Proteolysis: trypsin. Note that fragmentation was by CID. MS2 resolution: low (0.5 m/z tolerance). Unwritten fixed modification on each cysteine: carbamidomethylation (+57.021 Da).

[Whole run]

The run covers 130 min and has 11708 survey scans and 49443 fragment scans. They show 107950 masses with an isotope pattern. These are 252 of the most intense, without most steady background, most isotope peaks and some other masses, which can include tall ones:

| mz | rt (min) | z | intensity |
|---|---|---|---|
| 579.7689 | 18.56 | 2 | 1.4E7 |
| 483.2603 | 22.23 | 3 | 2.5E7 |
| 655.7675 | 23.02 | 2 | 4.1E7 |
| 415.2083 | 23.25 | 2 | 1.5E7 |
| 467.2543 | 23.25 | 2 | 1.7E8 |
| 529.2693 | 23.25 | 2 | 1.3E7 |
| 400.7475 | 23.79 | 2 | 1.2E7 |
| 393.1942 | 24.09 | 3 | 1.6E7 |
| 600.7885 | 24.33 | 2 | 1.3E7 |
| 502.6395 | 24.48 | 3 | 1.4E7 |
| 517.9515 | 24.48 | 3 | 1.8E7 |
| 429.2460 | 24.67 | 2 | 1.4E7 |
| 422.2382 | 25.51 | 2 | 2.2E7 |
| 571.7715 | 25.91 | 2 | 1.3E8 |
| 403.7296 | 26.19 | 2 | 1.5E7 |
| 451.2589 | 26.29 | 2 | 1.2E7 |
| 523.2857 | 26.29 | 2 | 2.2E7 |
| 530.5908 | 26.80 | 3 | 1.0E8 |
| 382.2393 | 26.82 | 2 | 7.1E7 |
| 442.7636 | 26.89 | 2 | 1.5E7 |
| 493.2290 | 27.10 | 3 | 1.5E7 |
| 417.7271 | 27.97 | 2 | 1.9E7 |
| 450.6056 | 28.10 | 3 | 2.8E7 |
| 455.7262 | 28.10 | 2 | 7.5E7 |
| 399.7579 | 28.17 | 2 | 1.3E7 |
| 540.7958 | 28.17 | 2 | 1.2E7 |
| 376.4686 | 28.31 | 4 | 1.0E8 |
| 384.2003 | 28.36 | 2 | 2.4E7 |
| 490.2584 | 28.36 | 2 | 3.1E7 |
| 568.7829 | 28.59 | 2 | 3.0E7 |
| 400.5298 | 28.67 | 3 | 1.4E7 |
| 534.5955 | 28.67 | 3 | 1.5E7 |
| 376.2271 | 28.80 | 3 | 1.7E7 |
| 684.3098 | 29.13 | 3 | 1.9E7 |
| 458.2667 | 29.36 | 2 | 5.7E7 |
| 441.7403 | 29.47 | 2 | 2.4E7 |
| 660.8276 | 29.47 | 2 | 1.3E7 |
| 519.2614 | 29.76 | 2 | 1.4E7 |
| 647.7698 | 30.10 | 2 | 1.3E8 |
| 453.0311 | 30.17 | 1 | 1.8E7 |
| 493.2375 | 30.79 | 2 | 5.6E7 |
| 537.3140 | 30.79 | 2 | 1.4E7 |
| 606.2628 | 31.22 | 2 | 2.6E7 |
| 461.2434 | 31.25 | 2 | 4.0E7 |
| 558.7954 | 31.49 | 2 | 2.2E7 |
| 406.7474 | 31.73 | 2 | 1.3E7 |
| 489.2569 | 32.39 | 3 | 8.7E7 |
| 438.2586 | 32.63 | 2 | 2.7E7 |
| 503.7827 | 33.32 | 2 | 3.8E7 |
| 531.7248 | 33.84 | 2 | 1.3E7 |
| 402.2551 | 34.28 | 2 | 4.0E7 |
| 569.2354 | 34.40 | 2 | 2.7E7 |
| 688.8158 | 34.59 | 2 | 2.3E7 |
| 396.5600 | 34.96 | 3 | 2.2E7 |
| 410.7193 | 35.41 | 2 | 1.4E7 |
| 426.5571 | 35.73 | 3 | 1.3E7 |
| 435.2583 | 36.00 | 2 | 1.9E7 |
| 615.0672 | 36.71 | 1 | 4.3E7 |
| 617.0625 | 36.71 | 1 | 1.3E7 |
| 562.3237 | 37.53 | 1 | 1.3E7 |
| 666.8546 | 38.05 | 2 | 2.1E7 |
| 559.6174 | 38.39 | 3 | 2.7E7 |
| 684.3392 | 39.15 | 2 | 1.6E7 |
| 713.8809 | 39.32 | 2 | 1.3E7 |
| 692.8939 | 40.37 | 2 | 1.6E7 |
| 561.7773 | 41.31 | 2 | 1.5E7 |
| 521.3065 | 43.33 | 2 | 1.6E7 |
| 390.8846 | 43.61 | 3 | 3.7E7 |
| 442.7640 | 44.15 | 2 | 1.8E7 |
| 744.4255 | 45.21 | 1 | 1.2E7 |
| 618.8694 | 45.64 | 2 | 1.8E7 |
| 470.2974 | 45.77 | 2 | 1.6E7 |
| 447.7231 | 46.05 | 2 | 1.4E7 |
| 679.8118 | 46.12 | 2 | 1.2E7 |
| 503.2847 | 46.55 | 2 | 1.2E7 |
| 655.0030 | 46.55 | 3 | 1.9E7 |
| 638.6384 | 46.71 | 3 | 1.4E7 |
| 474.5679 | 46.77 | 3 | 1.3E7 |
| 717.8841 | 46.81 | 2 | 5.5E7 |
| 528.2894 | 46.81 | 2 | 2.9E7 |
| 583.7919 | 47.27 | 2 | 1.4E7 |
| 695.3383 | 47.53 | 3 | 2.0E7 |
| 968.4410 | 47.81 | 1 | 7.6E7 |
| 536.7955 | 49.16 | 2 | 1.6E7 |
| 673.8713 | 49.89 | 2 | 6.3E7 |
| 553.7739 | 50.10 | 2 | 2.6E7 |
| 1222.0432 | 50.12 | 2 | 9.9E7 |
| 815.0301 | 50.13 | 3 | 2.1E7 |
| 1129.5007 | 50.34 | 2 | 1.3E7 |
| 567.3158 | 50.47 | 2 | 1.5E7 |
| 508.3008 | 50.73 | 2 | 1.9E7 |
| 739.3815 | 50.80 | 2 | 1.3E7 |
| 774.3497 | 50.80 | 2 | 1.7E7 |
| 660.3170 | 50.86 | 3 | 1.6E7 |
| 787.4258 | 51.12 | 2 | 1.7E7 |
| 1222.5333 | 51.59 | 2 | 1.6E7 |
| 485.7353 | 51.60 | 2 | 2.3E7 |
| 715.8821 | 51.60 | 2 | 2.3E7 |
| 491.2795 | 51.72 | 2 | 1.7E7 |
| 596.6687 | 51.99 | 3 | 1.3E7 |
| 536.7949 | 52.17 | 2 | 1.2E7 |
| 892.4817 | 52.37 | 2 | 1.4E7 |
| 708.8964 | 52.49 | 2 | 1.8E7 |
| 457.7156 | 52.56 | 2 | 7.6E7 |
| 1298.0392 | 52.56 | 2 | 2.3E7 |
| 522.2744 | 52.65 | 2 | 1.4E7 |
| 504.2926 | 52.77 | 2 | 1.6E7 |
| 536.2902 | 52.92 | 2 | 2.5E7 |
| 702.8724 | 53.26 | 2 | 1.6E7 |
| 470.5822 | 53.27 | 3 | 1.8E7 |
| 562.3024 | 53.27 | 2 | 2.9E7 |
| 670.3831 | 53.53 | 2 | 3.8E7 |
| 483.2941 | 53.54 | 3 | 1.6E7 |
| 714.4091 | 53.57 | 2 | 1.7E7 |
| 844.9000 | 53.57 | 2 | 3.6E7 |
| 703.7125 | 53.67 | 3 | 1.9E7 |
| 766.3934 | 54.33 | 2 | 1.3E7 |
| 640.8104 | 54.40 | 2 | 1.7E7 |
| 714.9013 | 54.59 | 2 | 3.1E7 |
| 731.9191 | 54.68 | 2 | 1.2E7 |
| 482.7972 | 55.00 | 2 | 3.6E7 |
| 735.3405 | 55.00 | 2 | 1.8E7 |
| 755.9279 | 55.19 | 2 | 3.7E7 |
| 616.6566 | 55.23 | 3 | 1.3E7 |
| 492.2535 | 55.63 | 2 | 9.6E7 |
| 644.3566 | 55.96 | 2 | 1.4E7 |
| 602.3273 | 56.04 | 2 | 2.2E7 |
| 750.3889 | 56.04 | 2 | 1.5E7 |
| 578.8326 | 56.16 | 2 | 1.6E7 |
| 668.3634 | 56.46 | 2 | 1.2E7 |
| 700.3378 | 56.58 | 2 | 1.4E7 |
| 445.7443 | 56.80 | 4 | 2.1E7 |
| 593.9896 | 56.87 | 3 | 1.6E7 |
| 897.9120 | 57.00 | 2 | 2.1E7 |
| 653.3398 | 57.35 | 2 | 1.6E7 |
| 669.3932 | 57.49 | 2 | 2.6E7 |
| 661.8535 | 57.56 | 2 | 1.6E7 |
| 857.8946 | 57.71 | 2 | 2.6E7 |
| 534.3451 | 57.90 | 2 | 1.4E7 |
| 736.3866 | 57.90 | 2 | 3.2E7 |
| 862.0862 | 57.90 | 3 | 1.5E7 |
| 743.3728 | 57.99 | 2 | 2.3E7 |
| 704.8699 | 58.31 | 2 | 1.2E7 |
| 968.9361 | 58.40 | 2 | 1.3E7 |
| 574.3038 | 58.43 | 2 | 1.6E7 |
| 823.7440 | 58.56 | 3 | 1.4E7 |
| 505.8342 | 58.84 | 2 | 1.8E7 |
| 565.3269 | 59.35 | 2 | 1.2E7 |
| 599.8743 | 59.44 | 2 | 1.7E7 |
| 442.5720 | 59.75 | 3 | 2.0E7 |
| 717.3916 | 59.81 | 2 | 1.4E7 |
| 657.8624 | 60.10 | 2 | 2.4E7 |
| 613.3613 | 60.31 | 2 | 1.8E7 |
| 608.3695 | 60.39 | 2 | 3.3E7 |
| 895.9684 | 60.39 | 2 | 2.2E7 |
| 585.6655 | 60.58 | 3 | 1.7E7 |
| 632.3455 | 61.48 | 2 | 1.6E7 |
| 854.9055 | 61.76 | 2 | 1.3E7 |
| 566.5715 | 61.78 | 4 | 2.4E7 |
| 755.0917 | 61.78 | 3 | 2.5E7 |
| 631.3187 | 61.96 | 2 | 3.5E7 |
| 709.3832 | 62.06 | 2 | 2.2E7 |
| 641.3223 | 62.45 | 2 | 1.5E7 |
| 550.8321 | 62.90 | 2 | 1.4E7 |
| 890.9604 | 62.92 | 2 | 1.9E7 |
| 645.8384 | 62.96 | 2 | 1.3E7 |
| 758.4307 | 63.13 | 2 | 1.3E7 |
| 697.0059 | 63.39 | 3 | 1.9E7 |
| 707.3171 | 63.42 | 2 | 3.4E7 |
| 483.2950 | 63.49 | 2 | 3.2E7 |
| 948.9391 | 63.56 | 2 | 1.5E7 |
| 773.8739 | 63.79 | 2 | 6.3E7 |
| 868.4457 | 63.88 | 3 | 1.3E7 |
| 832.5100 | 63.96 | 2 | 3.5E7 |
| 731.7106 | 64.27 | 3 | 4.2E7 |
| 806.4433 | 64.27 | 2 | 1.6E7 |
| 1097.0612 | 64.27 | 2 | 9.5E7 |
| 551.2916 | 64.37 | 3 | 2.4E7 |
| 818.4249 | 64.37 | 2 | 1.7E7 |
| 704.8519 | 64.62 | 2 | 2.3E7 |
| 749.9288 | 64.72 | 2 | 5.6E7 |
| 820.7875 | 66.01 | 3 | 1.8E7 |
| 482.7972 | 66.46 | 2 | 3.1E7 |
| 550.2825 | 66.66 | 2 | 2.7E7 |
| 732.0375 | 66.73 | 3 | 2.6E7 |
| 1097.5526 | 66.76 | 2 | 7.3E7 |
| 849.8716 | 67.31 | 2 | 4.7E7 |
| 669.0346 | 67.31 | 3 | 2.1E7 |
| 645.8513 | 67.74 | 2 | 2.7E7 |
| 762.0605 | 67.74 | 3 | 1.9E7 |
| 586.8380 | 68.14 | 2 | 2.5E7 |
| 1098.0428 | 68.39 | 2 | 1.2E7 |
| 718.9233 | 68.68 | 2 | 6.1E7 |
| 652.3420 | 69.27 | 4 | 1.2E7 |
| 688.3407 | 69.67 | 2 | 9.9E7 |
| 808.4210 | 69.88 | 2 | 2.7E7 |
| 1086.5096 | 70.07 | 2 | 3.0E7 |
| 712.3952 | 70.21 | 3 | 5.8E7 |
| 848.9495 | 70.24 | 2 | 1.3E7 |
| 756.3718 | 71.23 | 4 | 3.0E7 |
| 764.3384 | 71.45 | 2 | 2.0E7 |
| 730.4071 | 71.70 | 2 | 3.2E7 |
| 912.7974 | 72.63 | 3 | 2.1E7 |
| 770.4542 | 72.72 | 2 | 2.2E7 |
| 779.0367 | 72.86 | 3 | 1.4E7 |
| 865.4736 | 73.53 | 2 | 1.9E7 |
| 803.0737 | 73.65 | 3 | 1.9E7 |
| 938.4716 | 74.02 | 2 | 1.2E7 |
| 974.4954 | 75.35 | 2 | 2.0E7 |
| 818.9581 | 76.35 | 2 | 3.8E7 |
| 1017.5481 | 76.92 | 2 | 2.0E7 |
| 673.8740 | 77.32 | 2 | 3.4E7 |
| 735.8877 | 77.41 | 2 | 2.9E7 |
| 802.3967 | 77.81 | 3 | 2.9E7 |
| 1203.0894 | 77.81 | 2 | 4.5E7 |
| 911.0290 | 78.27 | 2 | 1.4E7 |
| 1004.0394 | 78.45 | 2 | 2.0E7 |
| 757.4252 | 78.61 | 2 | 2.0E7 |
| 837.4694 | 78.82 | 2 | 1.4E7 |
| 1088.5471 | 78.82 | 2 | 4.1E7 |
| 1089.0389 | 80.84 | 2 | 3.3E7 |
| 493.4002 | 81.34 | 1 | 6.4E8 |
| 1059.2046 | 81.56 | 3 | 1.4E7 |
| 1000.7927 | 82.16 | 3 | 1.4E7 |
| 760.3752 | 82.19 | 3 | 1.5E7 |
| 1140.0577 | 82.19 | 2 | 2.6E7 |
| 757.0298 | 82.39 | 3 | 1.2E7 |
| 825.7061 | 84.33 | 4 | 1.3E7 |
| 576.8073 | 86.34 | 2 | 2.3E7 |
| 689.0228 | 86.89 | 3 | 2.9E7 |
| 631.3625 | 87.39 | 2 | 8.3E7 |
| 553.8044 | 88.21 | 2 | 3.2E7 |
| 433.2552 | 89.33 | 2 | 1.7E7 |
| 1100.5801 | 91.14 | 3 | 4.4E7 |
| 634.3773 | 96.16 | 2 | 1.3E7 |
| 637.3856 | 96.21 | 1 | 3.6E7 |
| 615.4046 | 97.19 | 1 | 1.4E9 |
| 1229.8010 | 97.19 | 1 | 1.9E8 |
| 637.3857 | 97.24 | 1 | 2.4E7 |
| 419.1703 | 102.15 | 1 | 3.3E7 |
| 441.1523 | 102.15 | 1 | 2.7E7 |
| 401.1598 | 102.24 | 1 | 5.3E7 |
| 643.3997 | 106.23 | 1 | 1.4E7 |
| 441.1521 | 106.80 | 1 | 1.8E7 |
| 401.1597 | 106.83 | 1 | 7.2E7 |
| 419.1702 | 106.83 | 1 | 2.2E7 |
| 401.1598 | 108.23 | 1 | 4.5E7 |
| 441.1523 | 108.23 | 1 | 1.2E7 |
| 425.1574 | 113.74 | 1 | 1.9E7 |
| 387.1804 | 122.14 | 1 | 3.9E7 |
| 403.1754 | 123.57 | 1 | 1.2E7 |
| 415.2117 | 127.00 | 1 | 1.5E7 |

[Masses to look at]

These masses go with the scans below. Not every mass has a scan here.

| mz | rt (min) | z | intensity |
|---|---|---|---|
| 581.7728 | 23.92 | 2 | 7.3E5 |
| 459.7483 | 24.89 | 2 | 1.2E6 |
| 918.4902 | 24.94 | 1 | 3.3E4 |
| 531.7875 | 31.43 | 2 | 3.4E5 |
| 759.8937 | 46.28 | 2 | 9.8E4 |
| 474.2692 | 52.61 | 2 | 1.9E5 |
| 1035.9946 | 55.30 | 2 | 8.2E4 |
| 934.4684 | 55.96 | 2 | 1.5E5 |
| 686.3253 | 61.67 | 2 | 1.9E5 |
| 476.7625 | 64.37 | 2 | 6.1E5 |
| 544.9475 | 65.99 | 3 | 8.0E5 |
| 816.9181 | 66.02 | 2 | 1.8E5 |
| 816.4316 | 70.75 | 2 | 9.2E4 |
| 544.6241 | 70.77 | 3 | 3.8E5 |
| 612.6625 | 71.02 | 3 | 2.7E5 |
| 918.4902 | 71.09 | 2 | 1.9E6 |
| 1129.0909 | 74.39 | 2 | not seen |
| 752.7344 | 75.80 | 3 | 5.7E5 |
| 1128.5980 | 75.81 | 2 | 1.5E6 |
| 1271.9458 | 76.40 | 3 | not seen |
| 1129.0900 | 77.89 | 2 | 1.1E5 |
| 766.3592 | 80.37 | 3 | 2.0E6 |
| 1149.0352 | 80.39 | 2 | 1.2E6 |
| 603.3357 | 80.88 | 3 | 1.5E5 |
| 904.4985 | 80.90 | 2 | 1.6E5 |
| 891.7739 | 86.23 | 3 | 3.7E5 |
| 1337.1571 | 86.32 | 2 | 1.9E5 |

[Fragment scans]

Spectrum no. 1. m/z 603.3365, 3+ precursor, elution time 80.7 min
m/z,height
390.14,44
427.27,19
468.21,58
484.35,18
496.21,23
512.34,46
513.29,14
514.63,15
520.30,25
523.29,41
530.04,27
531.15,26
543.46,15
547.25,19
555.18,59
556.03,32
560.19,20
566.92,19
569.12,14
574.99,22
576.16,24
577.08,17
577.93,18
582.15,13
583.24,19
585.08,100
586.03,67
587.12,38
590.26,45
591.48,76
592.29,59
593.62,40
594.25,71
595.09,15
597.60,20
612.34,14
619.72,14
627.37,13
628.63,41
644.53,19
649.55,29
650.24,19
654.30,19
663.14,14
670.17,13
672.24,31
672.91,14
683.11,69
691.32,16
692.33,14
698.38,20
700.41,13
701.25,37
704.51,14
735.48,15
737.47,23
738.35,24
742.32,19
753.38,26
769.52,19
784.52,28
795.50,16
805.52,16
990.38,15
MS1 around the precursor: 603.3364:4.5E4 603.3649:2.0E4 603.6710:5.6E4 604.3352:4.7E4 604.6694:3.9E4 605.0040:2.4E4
Rank 1: LSLLSALASQSFSLSQR
How sure: high, 99%
Not ruled out: none found
Assignments:
| m/z | ion |
|---|---|
| 390.14 | y3 |
| 427.27 | b4 |
| 496.21 | b5-H2O |
| 520.30 | y9^2 |
| 590.26 | y5 |
| 597.60 | precursor-H2O^3 |
| 612.34 | y11^2 |
| 691.32 | y13^2 |
| 698.38 | b7 |
| 737.47 | y6 |
| 753.38 | b15^2 |
| 769.52 | b8 |

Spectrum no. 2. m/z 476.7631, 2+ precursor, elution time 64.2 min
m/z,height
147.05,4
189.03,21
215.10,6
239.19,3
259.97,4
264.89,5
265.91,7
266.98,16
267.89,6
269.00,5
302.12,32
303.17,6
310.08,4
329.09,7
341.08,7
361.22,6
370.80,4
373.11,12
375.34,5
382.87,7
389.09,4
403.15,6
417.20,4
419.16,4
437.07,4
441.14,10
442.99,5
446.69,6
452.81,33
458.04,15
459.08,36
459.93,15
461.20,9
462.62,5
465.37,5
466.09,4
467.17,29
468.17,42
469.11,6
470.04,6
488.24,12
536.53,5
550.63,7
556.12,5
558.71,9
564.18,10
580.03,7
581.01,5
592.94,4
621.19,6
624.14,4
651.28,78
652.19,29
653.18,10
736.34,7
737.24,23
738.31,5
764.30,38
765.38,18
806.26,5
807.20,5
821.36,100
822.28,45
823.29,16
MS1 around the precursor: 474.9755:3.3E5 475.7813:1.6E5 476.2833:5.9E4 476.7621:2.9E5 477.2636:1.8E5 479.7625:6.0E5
Rank 1: MGLYDILK
How sure: high, 99%
Not ruled out: none found
Assignments:
| m/z | ion |
|---|---|
| 147.05 | y1 |
| 189.03 | b2 |
| 302.12 | b3 |
| 373.11 | y3 |
| 488.24 | y4 |
| 651.28 | y5 |
| 652.19 | y5 iso1 |
| 764.30 | y6 |
| 765.38 | y6 iso1 |
| 806.26 | b7 |
| 821.36 | y7 |
| 822.28 | y7 iso1 |

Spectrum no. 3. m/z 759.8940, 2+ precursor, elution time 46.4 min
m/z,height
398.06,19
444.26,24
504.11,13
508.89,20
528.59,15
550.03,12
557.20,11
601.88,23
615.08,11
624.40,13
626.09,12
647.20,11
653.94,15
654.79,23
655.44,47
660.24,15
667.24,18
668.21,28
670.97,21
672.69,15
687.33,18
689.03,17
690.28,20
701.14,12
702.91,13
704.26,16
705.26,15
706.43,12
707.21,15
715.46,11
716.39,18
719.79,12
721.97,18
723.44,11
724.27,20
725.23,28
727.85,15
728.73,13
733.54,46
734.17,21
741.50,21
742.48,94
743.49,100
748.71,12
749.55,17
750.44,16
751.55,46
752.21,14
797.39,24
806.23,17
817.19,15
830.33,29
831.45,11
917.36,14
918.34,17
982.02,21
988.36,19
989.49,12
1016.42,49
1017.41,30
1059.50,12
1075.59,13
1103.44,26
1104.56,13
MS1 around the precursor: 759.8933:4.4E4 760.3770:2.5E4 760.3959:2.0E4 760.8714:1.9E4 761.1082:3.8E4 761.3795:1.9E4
Rank 1: ESATAAASPAAFPSLK
How sure: fairly high, 90%
Not ruled out: none found
Assignments:
| m/z | ion |
|---|---|
| 444.26 | y4 |
| 733.54 | y7 |
| 830.33 | y8 |
| 831.45 | y8 iso1 |
| 917.36 | y9 |
| 988.36 | y10 |
| 989.49 | y10 iso1 |
| 1059.50 | y11 |

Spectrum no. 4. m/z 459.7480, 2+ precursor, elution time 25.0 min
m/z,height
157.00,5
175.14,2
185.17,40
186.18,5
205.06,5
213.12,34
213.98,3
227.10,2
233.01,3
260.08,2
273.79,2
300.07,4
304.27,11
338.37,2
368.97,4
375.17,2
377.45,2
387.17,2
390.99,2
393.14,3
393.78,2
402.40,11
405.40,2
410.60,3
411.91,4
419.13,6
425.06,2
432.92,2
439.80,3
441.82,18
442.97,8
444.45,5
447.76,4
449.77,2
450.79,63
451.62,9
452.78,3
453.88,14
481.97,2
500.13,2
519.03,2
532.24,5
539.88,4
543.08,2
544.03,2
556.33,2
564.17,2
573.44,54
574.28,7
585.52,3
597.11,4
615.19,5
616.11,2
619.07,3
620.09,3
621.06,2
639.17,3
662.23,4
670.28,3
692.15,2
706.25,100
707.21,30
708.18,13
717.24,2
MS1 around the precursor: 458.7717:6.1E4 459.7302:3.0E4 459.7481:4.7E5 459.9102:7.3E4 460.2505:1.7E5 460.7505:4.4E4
Rank 1: VISSLDER
How sure: high, 99%
Not ruled out: none found
Assignments:
| m/z | ion |
|---|---|
| 185.17 | a2 |
| 213.12 | b2 |
| 300.07 | b3 |
| 304.27 | y2 |
| 387.17 | b4 |
| 419.13 | y3 |
| 450.79 | precursor-H2O^2 |
| 532.24 | y4 |
| 615.19 | b6 |
| 616.11 | b6 iso1 |
| 706.25 | y6 |
| 707.21 | y6 iso1 |

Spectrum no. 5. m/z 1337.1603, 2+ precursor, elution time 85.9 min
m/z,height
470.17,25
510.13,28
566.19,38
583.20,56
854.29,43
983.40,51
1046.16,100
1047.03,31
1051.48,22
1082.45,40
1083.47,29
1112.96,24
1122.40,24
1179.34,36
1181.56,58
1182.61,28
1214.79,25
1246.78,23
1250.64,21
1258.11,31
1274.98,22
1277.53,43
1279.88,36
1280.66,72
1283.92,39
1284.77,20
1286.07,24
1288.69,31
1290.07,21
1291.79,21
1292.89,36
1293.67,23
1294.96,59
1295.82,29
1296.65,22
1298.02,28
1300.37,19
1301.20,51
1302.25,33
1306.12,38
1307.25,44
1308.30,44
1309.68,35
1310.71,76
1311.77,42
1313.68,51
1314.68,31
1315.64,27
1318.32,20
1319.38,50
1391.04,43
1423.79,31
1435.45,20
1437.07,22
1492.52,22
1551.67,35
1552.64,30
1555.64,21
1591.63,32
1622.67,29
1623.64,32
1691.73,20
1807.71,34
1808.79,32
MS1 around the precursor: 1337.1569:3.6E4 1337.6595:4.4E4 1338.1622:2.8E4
Rank 1: NPEEIPWGQAGAEIVVESTGVFTDK
How sure: high, 99%
Not ruled out: none found
Assignments:
| m/z | ion |
|---|---|
| 470.17 | b4 |
| 510.13 | y4 |
| 566.19 | b5-NH3 |
| 583.20 | b5 |
| 854.29 | y8 |
| 983.40 | y9 |
| 1046.16 | y20^2 |
| 1051.48 | b9 |
| 1082.45 | y10 |
| 1083.47 | y10 iso1 |
| 1122.40 | b10 |
| 1179.34 | b11 |
| 1181.56 | y11 |
| 1182.61 | y11 iso1 |
| 1250.64 | b12 |
| 1423.79 | y13 |
| 1492.52 | b14 |
| 1551.67 | y15 |
| 1552.64 | y15 iso1 |
| 1591.63 | b15 |
| 1622.67 | y16 |
| 1623.64 | y16 iso1 |
| 1807.71 | y18 |
| 1808.79 | y18 iso1 |

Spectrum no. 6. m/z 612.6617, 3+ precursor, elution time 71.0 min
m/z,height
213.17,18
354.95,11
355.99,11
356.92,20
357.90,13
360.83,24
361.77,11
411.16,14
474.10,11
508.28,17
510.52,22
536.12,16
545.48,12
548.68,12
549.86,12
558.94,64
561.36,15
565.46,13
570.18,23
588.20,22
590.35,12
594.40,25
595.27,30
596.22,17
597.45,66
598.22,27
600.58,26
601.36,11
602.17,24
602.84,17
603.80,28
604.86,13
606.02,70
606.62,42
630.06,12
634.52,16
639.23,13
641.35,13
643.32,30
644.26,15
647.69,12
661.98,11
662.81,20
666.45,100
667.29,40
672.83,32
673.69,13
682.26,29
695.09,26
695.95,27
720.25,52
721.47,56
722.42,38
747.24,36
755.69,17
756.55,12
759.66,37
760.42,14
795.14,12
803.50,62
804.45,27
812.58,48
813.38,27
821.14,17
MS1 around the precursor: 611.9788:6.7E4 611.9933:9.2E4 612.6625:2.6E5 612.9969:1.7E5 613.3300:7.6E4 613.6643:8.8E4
Rank 1: VILFAVPGAFTPTCSQK
How sure: high, 99%
Not ruled out: none found
Assignments:
| m/z | ion |
|---|---|
| 213.17 | b2 |
| 508.28 | b10^2 |
| 548.68 | y10^2 |
| 558.94 | b11^2 |
| 597.45 | y11^2 |
| 606.62 | precursor-H2O^3 |
| 643.32 | b6 |
| 644.26 | b6 iso1 |
| 682.26 | y13^2 |
| 720.25 | y6 |
| 812.58 | y15^2 |

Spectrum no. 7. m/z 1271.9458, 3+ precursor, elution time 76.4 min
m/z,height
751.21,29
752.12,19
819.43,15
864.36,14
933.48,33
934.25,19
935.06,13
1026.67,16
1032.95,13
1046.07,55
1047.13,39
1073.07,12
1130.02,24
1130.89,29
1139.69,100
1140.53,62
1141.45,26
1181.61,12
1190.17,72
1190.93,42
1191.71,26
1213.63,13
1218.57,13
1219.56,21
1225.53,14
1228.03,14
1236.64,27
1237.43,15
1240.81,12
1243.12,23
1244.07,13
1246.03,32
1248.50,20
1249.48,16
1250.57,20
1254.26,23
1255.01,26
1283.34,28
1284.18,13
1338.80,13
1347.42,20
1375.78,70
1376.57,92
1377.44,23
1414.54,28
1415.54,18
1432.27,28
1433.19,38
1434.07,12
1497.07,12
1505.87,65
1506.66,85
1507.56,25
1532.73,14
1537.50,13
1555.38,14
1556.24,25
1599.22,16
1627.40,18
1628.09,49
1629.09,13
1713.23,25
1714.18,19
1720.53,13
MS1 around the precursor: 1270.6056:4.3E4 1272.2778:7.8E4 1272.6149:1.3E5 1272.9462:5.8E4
Rank 1: FVENAGSVFLGQWTPESVGDYASGTNHVLPTSGYAR
How sure: fairly high, 90%
Not ruled out: none found
Assignments:
| m/z | ion |
|---|---|
| 751.21 | y7 |
| 864.36 | y8 |
| 933.48 | y18^2 |
| 1026.67 | y20^2 |
| 1139.69 | y22^2 |
| 1190.17 | y23^2 or y34^3 |
| 1250.57 | b24^2 |
| 1283.34 | y24^2 |
| 1347.42 | y25^2 |
| 1375.78 | y26^2 |
| 1432.27 | y27^2 |
| 1505.87 | y28^2 |
| 1532.73 | b29^2 |
| 1555.38 | y29^2 |
| 1599.22 | y30^2 |
| 1627.40 | y31^2 |

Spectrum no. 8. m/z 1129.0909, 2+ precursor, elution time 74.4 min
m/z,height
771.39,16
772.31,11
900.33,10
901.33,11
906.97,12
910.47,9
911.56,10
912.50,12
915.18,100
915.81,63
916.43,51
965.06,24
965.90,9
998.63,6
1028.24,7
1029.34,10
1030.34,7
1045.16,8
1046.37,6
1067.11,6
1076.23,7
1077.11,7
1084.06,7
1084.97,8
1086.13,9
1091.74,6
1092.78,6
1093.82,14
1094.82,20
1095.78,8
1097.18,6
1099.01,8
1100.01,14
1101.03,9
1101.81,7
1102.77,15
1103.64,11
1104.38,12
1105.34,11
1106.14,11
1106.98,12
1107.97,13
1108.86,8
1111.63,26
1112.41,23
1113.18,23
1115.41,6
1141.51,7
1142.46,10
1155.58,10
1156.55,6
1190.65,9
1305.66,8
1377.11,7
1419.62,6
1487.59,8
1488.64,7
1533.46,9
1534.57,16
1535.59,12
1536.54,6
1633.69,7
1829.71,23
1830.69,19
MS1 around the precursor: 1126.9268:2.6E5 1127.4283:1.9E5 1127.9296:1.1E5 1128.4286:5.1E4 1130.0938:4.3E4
Rank 1: DTIVPVVNNYLQ[Deamidated]EPTDLVAR
How sure: medium, 80%
Not ruled out: none found
Assignments:
| m/z | ion |
|---|---|
| 771.39 | y7 |
| 900.33 | y8 |
| 915.18 | y16^2 |
| 1029.34 | y9 |
| 1030.34 | y9 iso1 |
| 1115.41 | b10 |
| 1142.46 | y10 |
| 1305.66 | y11 |
| 1419.62 | y12 |

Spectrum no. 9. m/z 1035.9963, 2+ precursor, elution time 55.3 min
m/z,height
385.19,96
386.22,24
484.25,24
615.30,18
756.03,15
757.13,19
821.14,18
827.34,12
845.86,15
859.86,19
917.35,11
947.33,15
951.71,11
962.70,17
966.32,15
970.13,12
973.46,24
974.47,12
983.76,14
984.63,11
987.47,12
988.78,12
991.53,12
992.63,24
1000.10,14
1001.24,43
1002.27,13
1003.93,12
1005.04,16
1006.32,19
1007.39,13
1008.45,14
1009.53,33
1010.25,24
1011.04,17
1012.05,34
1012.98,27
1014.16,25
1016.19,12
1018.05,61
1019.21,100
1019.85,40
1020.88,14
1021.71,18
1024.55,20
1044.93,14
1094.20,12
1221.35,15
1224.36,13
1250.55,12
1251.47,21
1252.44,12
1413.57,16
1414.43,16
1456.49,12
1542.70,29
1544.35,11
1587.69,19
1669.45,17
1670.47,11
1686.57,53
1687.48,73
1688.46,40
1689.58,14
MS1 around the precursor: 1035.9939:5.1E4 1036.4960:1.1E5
Rank 1: TQVTVEYYNDDGAMVPIR
How sure: fairly high, 90%
Not ruled out: none found
Assignments:
| m/z | ion |
|---|---|
| 385.19 | y3 |
| 386.22 | y3 iso1 |
| 484.25 | y4 |
| 615.30 | y5 |
| 966.32 | b8-H2O |
| 973.46 | y9 |
| 974.47 | y9 iso1 |
| 1250.55 | y11 |
| 1413.57 | y12 |
| 1414.43 | y12 iso1 |
| 1456.49 | b13 |
| 1542.70 | y13 |
| 1587.69 | b14 |
| 1686.57 | b15 |

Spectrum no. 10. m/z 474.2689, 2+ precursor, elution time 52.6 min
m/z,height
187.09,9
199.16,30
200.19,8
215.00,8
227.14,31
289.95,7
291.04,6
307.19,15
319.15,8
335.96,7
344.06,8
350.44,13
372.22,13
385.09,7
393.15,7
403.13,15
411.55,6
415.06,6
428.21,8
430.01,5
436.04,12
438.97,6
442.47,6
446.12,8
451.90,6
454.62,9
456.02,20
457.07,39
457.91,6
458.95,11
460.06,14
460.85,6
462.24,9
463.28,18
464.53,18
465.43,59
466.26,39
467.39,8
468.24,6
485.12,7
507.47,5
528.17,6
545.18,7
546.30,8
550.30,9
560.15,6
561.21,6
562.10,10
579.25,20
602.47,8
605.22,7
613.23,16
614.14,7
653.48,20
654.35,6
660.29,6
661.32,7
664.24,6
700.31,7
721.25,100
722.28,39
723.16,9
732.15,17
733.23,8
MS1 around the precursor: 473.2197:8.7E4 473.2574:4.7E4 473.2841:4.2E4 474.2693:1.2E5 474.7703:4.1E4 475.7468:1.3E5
Rank 1: LLGNFLDR
How sure: high, 98%
Not ruled out: none found
Assignments:
| m/z | ion |
|---|---|
| 199.16 | a2 |
| 227.14 | b2 |
| 289.95 | y2 |
| 385.09 | y3-H2O |
| 403.13 | y3 |
| 465.43 | precursor-H2O^2 |
| 528.17 | b5-NH3 |
| 545.18 | b5 |
| 550.30 | y4 |
| 664.24 | y5 |
| 721.25 | y6 |
| 722.28 | y6 iso1 |

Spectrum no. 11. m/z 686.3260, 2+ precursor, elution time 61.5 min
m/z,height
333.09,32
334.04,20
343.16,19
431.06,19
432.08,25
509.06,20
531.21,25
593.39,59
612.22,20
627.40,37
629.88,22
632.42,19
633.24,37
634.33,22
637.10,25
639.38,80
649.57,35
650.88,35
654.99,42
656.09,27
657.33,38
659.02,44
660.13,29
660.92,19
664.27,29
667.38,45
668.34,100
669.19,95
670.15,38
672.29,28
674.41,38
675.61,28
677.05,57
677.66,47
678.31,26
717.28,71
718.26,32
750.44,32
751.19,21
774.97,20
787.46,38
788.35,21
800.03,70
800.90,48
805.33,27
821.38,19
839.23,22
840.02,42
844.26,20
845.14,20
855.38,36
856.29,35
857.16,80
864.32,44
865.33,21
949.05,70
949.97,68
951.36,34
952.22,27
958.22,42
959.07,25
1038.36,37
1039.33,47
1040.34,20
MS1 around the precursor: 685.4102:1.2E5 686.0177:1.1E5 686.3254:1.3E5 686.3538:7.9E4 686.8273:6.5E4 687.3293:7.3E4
Rank 1: DAFSSFGEVVDAK
How sure: high, 99%
Not ruled out: none found
Assignments:
| m/z | ion |
|---|---|
| 333.09 | y3 |
| 334.04 | b3 |
| 432.08 | y4 |
| 531.21 | y5 |
| 593.39 | y11^2 |
| 637.10 | b6-H2O |
| 677.05 | precursor-H2O^2 |
| 717.28 | y7 |
| 718.26 | y7 iso1 |
| 864.32 | y8 |
| 865.33 | y8 iso1 |
| 951.36 | y9 |
| 1038.36 | y10 |
| 1039.33 | b10 |
| 1040.34 | b10 iso1 |

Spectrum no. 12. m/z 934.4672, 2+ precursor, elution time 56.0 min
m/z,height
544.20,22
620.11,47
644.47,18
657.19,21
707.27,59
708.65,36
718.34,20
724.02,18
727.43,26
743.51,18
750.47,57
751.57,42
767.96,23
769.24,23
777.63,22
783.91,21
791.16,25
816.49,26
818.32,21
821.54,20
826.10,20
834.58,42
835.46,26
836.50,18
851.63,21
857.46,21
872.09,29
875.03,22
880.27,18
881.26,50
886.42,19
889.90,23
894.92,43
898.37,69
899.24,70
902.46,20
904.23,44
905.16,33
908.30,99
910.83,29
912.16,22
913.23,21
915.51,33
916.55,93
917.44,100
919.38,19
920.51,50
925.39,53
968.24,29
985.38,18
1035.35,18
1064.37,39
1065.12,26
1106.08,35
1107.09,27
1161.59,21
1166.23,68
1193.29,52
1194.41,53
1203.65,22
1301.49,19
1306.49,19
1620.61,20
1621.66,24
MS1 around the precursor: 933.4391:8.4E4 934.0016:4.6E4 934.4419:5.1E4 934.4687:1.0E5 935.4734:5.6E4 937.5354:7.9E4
Rank 1: SLTIFIEDNQSGSEVTK
How sure: high, 99%
Not ruled out: none found
Assignments:
| m/z | ion |
|---|---|
| 544.20 | b5-H2O |
| 620.11 | y6 |
| 657.19 | b6-H2O |
| 707.27 | y7 |
| 727.43 | y13^2 |
| 783.91 | y14^2 |
| 818.32 | y8-NH3 |
| 834.58 | y15^2 |
| 919.38 | b8 |
| 925.39 | precursor-H2O^2 |
| 1064.37 | y10 |
| 1161.59 | b10 |
| 1193.29 | y11 |
| 1306.49 | y12 |
| 1620.61 | b15 |
| 1621.66 | b15 iso1 |

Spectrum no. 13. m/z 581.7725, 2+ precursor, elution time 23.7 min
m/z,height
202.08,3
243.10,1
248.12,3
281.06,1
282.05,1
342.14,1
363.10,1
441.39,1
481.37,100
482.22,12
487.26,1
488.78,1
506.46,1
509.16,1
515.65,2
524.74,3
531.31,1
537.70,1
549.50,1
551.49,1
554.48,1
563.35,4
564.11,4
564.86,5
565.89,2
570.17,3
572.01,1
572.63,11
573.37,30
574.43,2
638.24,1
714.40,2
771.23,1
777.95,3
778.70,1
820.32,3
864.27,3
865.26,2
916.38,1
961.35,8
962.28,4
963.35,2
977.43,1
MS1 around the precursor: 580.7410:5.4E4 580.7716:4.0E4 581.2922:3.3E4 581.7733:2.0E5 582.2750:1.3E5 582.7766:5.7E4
Rank 1: NSPPEFQDTK
How sure: high, 98%
Not ruled out: none found
Assignments:
| m/z | ion |
|---|---|
| 202.08 | b2 |
| 248.12 | y2 |
| 481.37 | y8^2 |
| 524.74 | y9^2 |
| 572.63 | precursor-H2O^2 |
| 864.27 | y7 |
| 865.26 | y7 iso1 |
| 961.35 | y8 |
| 962.28 | y8 iso1 |

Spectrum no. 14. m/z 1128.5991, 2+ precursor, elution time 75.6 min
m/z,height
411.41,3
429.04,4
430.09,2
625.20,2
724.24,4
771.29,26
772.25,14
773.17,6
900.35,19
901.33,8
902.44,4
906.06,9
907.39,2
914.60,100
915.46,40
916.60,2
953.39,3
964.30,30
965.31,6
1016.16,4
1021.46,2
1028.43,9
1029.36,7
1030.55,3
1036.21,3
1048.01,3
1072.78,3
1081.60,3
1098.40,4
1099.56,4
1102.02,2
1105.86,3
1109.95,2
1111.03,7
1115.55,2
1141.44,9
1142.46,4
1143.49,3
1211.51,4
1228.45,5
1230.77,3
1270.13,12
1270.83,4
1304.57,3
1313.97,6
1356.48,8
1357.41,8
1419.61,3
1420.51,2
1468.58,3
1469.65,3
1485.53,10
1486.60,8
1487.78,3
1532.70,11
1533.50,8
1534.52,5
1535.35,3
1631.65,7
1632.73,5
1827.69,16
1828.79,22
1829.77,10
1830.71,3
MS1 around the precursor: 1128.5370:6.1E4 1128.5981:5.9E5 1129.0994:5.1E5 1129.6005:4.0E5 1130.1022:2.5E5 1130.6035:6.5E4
Rank 1: DTIVPVVNNYLQEPTDLVAR
How sure: fairly high, 90%
Not ruled out: none found
Assignments:
| m/z | ion |
|---|---|
| 429.04 | b4 |
| 625.20 | b6 |
| 724.24 | b7 |
| 771.29 | y7 |
| 772.25 | y7 iso1 |
| 900.35 | y8 |
| 901.33 | y8 iso1 |
| 914.60 | y16^2 |
| 964.30 | y17^2 |
| 1028.43 | y9 |
| 1029.36 | y9 iso1 |
| 1098.40 | b10-NH3 |
| 1115.55 | b10 |
| 1141.44 | y10 |
| 1142.46 | y10 iso1 |
| 1211.51 | b11-NH3 |
| 1228.45 | b11 |
| 1304.57 | y11 |
| 1356.48 | b12 |
| 1357.41 | b12 iso1 |
| 1468.58 | b13-NH3 |
| 1469.65 | b13-NH3 iso1 |
| 1485.53 | b13 |
| 1486.60 | b13 iso1 |
| 1532.70 | y13 |
| 1631.65 | y14 |
| 1632.73 | y14 iso1 |
| 1827.69 | y16 |
| 1828.79 | y16 iso1 |

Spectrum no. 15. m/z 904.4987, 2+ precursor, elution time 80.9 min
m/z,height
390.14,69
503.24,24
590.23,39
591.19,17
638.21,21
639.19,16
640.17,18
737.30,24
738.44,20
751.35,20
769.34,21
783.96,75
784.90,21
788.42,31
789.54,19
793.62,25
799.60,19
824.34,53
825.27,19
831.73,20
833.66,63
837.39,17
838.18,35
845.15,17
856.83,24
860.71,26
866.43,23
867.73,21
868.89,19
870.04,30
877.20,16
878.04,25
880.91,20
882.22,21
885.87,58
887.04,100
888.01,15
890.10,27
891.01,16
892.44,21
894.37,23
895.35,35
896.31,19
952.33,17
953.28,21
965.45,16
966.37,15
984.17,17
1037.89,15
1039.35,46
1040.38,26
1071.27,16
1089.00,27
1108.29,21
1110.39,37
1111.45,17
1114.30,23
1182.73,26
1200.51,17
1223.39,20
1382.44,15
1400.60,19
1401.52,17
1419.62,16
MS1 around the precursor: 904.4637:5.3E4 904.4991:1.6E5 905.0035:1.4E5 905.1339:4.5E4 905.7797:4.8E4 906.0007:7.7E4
The same neutral mass as scan 1, in a different charge state and at about the same time. The peaks in common include that scan's b8, y3, y5 and y6.
Rank 1: LSLLSALASQSFSLSQR
How sure: high, 99%
Not ruled out: none found
Assignments:
| m/z | ion |
|---|---|
| 390.14 | y3 |
| 503.24 | y4 |
| 590.23 | y5 |
| 591.19 | y5 iso1 |
| 737.30 | y6 |
| 751.35 | b8-H2O |
| 769.34 | b8 |
| 824.34 | y7 |
| 825.27 | y7 iso1 |
| 895.35 | precursor-H2O^2 |
| 952.33 | y8 |
| 1039.35 | y9 |
| 1040.38 | y9 iso1 |
| 1110.39 | y10 |
| 1111.45 | y10 iso1 |
| 1200.51 | b12-H2O |

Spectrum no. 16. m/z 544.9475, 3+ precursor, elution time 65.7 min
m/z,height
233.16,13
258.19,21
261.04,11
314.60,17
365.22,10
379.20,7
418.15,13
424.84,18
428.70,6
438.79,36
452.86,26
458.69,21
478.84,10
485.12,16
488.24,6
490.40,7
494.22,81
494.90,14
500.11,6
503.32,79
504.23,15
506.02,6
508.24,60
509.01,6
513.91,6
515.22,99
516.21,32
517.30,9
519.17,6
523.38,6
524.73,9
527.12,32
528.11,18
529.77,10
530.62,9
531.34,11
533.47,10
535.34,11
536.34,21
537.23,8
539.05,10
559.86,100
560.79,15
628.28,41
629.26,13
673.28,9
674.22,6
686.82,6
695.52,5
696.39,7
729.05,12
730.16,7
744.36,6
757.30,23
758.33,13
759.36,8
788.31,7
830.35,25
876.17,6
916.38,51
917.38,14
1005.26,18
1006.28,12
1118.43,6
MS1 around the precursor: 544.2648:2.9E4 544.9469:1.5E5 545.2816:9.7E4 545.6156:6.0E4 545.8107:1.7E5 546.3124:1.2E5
Rank 1: DAHIYEFELPGLTK
How sure: high, 99%
Not ruled out: none found
Assignments:
| m/z | ion |
|---|---|
| 258.19 | y5^2 |
| 314.60 | y6^2 |
| 365.22 | b6^2 |
| 379.20 | y7^2 |
| 418.15 | y4 |
| 438.79 | b7^2 |
| 452.86 | y8^2 |
| 494.22 | b8-H2O^2 |
| 503.32 | b8^2 |
| 508.24 | y9-H2O^2 |
| 515.22 | y5 |
| 516.21 | y5 iso1 |
| 539.05 | precursor-H2O^3 |
| 559.86 | b9^2 |
| 628.28 | y6 |
| 629.26 | y6 iso1 |
| 729.05 | b6 |
| 757.30 | y7 |
| 758.33 | y7 iso1 |
| 876.17 | b7 |
| 1005.26 | b8 |
| 1006.28 | b8 iso1 |
| 1118.43 | b9 |

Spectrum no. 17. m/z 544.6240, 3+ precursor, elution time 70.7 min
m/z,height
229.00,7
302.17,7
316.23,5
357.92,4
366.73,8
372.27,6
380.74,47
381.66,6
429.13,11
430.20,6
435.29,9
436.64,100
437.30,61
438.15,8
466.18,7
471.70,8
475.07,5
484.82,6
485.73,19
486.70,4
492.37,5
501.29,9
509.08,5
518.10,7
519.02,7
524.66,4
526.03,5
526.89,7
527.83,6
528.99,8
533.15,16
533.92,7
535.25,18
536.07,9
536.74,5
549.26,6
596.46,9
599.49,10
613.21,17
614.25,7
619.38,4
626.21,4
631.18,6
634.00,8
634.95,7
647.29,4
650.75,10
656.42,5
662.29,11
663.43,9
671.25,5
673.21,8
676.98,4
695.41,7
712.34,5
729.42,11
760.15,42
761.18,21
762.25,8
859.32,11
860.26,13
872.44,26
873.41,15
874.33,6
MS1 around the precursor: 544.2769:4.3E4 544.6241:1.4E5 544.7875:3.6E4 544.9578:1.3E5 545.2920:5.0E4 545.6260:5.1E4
Rank 1: NKDCLEPLLNFLR
How sure: high, 99%
Not ruled out: none found
Assignments:
| m/z | ion |
|---|---|
| 380.74 | b6^2 |
| 429.13 | b7^2 |
| 435.29 | y3 |
| 436.64 | y7^2 |
| 485.73 | b8^2 |
| 501.29 | y8^2 |
| 518.10 | b4 |
| 533.15 | b9-H2O^2 |
| 549.26 | y4 |
| 599.49 | b10^2 |
| 613.21 | b5-H2O |
| 631.18 | b5 |
| 662.29 | y5 |
| 673.21 | b11^2 |
| 695.41 | y11^2 |
| 729.42 | b12^2 |
| 760.15 | b6 |
| 761.18 | b6 iso1 |
| 872.44 | y7 |
| 873.41 | y7 iso1 |

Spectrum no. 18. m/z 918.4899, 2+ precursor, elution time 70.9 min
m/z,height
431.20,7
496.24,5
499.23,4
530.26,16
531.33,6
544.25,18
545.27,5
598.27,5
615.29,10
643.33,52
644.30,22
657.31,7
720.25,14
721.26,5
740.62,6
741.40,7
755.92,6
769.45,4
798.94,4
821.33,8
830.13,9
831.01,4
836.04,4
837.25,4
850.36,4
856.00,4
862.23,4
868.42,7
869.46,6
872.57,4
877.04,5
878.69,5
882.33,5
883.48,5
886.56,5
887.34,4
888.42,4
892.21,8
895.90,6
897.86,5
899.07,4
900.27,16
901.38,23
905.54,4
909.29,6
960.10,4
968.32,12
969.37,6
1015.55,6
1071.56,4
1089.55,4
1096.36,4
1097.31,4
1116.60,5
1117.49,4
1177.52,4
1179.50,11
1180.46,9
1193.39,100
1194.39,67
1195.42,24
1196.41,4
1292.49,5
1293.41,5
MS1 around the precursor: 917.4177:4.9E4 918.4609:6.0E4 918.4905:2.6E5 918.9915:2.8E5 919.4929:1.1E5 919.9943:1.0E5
Rank 1: VILFAVPGAFTPTCSQK
How sure: fairly high, 90%
Not ruled out: none found
Assignments:
| m/z | ion |
|---|---|
| 544.25 | b5 |
| 545.27 | b5 iso1 |
| 615.29 | a6 |
| 643.33 | b6 |
| 644.30 | b6 iso1 |
| 720.25 | y6 |
| 721.26 | y6 iso1 |
| 769.45 | a8 |
| 821.33 | y7 |
| 850.36 | b9-H2O |
| 868.42 | b9 |
| 968.32 | y8 |
| 969.37 | y8 iso1 |
| 1015.55 | b10 |
| 1096.36 | y10 |
| 1116.60 | b11 |
| 1117.49 | b11 iso1 |
| 1193.39 | y11 |
| 1194.39 | y11 iso1 |
| 1292.49 | y12 |
| 1293.41 | y12 iso1 |

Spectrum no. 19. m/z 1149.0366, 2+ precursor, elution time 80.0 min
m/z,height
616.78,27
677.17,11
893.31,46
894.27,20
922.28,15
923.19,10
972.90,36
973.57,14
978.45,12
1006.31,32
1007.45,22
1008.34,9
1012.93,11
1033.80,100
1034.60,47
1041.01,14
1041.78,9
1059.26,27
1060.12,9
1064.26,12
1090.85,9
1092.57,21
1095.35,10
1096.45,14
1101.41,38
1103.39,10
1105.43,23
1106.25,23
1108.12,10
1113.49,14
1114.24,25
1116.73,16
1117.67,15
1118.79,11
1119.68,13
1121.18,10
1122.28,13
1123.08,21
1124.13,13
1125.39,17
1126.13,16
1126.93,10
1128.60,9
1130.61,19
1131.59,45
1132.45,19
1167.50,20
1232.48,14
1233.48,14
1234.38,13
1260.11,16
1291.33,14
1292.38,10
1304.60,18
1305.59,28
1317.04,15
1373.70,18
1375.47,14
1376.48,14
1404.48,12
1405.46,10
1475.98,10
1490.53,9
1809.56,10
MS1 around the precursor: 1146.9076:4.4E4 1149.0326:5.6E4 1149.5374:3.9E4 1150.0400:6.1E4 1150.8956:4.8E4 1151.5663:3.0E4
Rank 1: LPMFGCTDATQVLAEVQECK
How sure: fairly high, 90%
Not ruled out: none found
Assignments:
| m/z | ion |
|---|---|
| 922.28 | b8 |
| 923.19 | b8 iso1 |
| 978.45 | y17^2 |
| 1092.57 | y19^2 |
| 1304.60 | y11 or b12-NH3 |
| 1375.47 | y12 |
| 1376.48 | y12 iso1 |
| 1490.53 | y13 |

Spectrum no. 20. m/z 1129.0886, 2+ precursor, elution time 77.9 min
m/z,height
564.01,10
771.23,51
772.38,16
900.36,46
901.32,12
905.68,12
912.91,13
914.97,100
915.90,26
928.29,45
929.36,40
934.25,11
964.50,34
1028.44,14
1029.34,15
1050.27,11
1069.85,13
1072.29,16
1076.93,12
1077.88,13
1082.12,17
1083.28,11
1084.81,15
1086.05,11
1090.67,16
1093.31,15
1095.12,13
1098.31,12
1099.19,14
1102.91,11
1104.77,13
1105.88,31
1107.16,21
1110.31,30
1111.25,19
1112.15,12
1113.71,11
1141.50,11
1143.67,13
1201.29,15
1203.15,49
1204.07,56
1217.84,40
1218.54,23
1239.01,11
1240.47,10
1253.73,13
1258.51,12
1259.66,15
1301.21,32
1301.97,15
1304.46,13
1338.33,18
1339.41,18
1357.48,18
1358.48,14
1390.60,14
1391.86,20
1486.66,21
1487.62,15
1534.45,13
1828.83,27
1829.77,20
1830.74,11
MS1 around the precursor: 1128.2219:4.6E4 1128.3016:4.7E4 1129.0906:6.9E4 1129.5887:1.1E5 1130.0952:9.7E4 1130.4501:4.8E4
Rank 1: DTIVPVVNN[Deamidated]YLQEPTDLVAR
How sure: low, 45%
Not ruled out: DTIVPVVN[Deamidated]NYLQEPTDLVAR (low, 40%)
Assignments (top candidate):
| m/z | ion |
|---|---|
| 771.23 | y7 |
| 772.38 | y7 iso1 |
| 900.36 | y8 |
| 901.32 | y8 iso1 |
| 914.97 | y16^2 |
| 964.50 | y17^2 |
| 1028.44 | y9 |
| 1141.50 | y10 |
| 1304.46 | y11 |
| 1357.48 | b12 |
| 1358.48 | b12 iso1 |
| 1486.66 | b13 |
| 1487.62 | b13 iso1 |
| 1828.83 | y16 |
| 1829.77 | y16 iso1 |

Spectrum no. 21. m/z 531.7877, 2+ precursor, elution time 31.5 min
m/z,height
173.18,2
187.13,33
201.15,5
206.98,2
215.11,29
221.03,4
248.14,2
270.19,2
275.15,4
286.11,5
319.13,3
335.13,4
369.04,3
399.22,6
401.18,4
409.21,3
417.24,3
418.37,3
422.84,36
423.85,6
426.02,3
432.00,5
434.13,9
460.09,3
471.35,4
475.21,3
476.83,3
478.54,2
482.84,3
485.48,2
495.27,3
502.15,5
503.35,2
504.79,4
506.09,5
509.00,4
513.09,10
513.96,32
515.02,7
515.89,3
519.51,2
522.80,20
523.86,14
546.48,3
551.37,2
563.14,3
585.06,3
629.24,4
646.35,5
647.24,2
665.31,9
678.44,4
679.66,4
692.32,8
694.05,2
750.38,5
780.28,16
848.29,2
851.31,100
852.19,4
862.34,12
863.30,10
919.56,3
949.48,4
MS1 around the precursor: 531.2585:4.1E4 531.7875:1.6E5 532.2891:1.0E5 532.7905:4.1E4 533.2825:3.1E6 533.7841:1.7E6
Rank 1: LSSELVDATK
How sure: fairly high, 85%
Not ruled out: none found
Assignments:
| m/z | ion |
|---|---|
| 173.18 | a2 |
| 201.15 | b2 |
| 248.14 | y2 |
| 270.19 | b3-H2O |
| 319.13 | y3 |
| 399.22 | b4-H2O |
| 422.84 | y8-H2O^2 |
| 434.13 | y4 |
| 522.80 | precursor-H2O^2 |
| 646.35 | y6 |
| 647.24 | y6 iso1 |
| 862.34 | y8 |
| 949.48 | y9 |

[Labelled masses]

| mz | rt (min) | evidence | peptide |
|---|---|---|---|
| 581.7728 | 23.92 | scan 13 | NSPPEFQDTK |
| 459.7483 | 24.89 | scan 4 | VISSLDER |
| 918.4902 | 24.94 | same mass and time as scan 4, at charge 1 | VISSLDER |
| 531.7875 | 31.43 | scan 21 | LSSELVDATK |
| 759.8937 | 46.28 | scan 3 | ESATAAASPAAFPSLK |
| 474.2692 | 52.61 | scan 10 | LLGNFLDR |
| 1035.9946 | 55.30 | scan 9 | TQVTVEYYNDDGAMVPIR |
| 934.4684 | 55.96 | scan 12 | SLTIFIEDNQSGSEVTK |
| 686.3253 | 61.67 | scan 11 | DAFSSFGEVVDAK |
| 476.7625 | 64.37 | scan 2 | MGLYDILK |
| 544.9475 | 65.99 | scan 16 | DAHIYEFELPGLTK |
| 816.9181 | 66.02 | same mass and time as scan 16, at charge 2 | DAHIYEFELPGLTK |
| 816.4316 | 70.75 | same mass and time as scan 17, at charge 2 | NKDCLEPLLNFLR |
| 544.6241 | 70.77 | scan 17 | NKDCLEPLLNFLR |
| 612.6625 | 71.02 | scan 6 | VILFAVPGAFTPTCSQK |
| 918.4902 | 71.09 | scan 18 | VILFAVPGAFTPTCSQK |
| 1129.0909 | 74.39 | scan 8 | DTIVPVVNNYLQ[Deamidated]EPTDLVAR (uncertain) |
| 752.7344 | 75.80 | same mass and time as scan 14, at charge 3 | DTIVPVVNNYLQEPTDLVAR |
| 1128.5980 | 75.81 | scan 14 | DTIVPVVNNYLQEPTDLVAR |
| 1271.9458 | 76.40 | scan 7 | FVENAGSVFLGQWTPESVGDYASGTNHVLPTSGYAR |
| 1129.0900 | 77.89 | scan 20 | DTIVPVVNN[Deamidated]YLQEPTDLVAR (site uncertain) |
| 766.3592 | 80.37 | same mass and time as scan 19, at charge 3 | LPMFGCTDATQVLAEVQECK |
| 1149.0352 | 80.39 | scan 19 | LPMFGCTDATQVLAEVQECK |
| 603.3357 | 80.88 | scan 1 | LSLLSALASQSFSLSQR |
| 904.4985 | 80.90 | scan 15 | LSLLSALASQSFSLSQR |
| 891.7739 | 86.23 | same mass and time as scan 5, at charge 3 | NPEEIPWGQAGAEIVVESTGVFTDK |
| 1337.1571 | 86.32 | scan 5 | NPEEIPWGQAGAEIVVESTGVFTDK |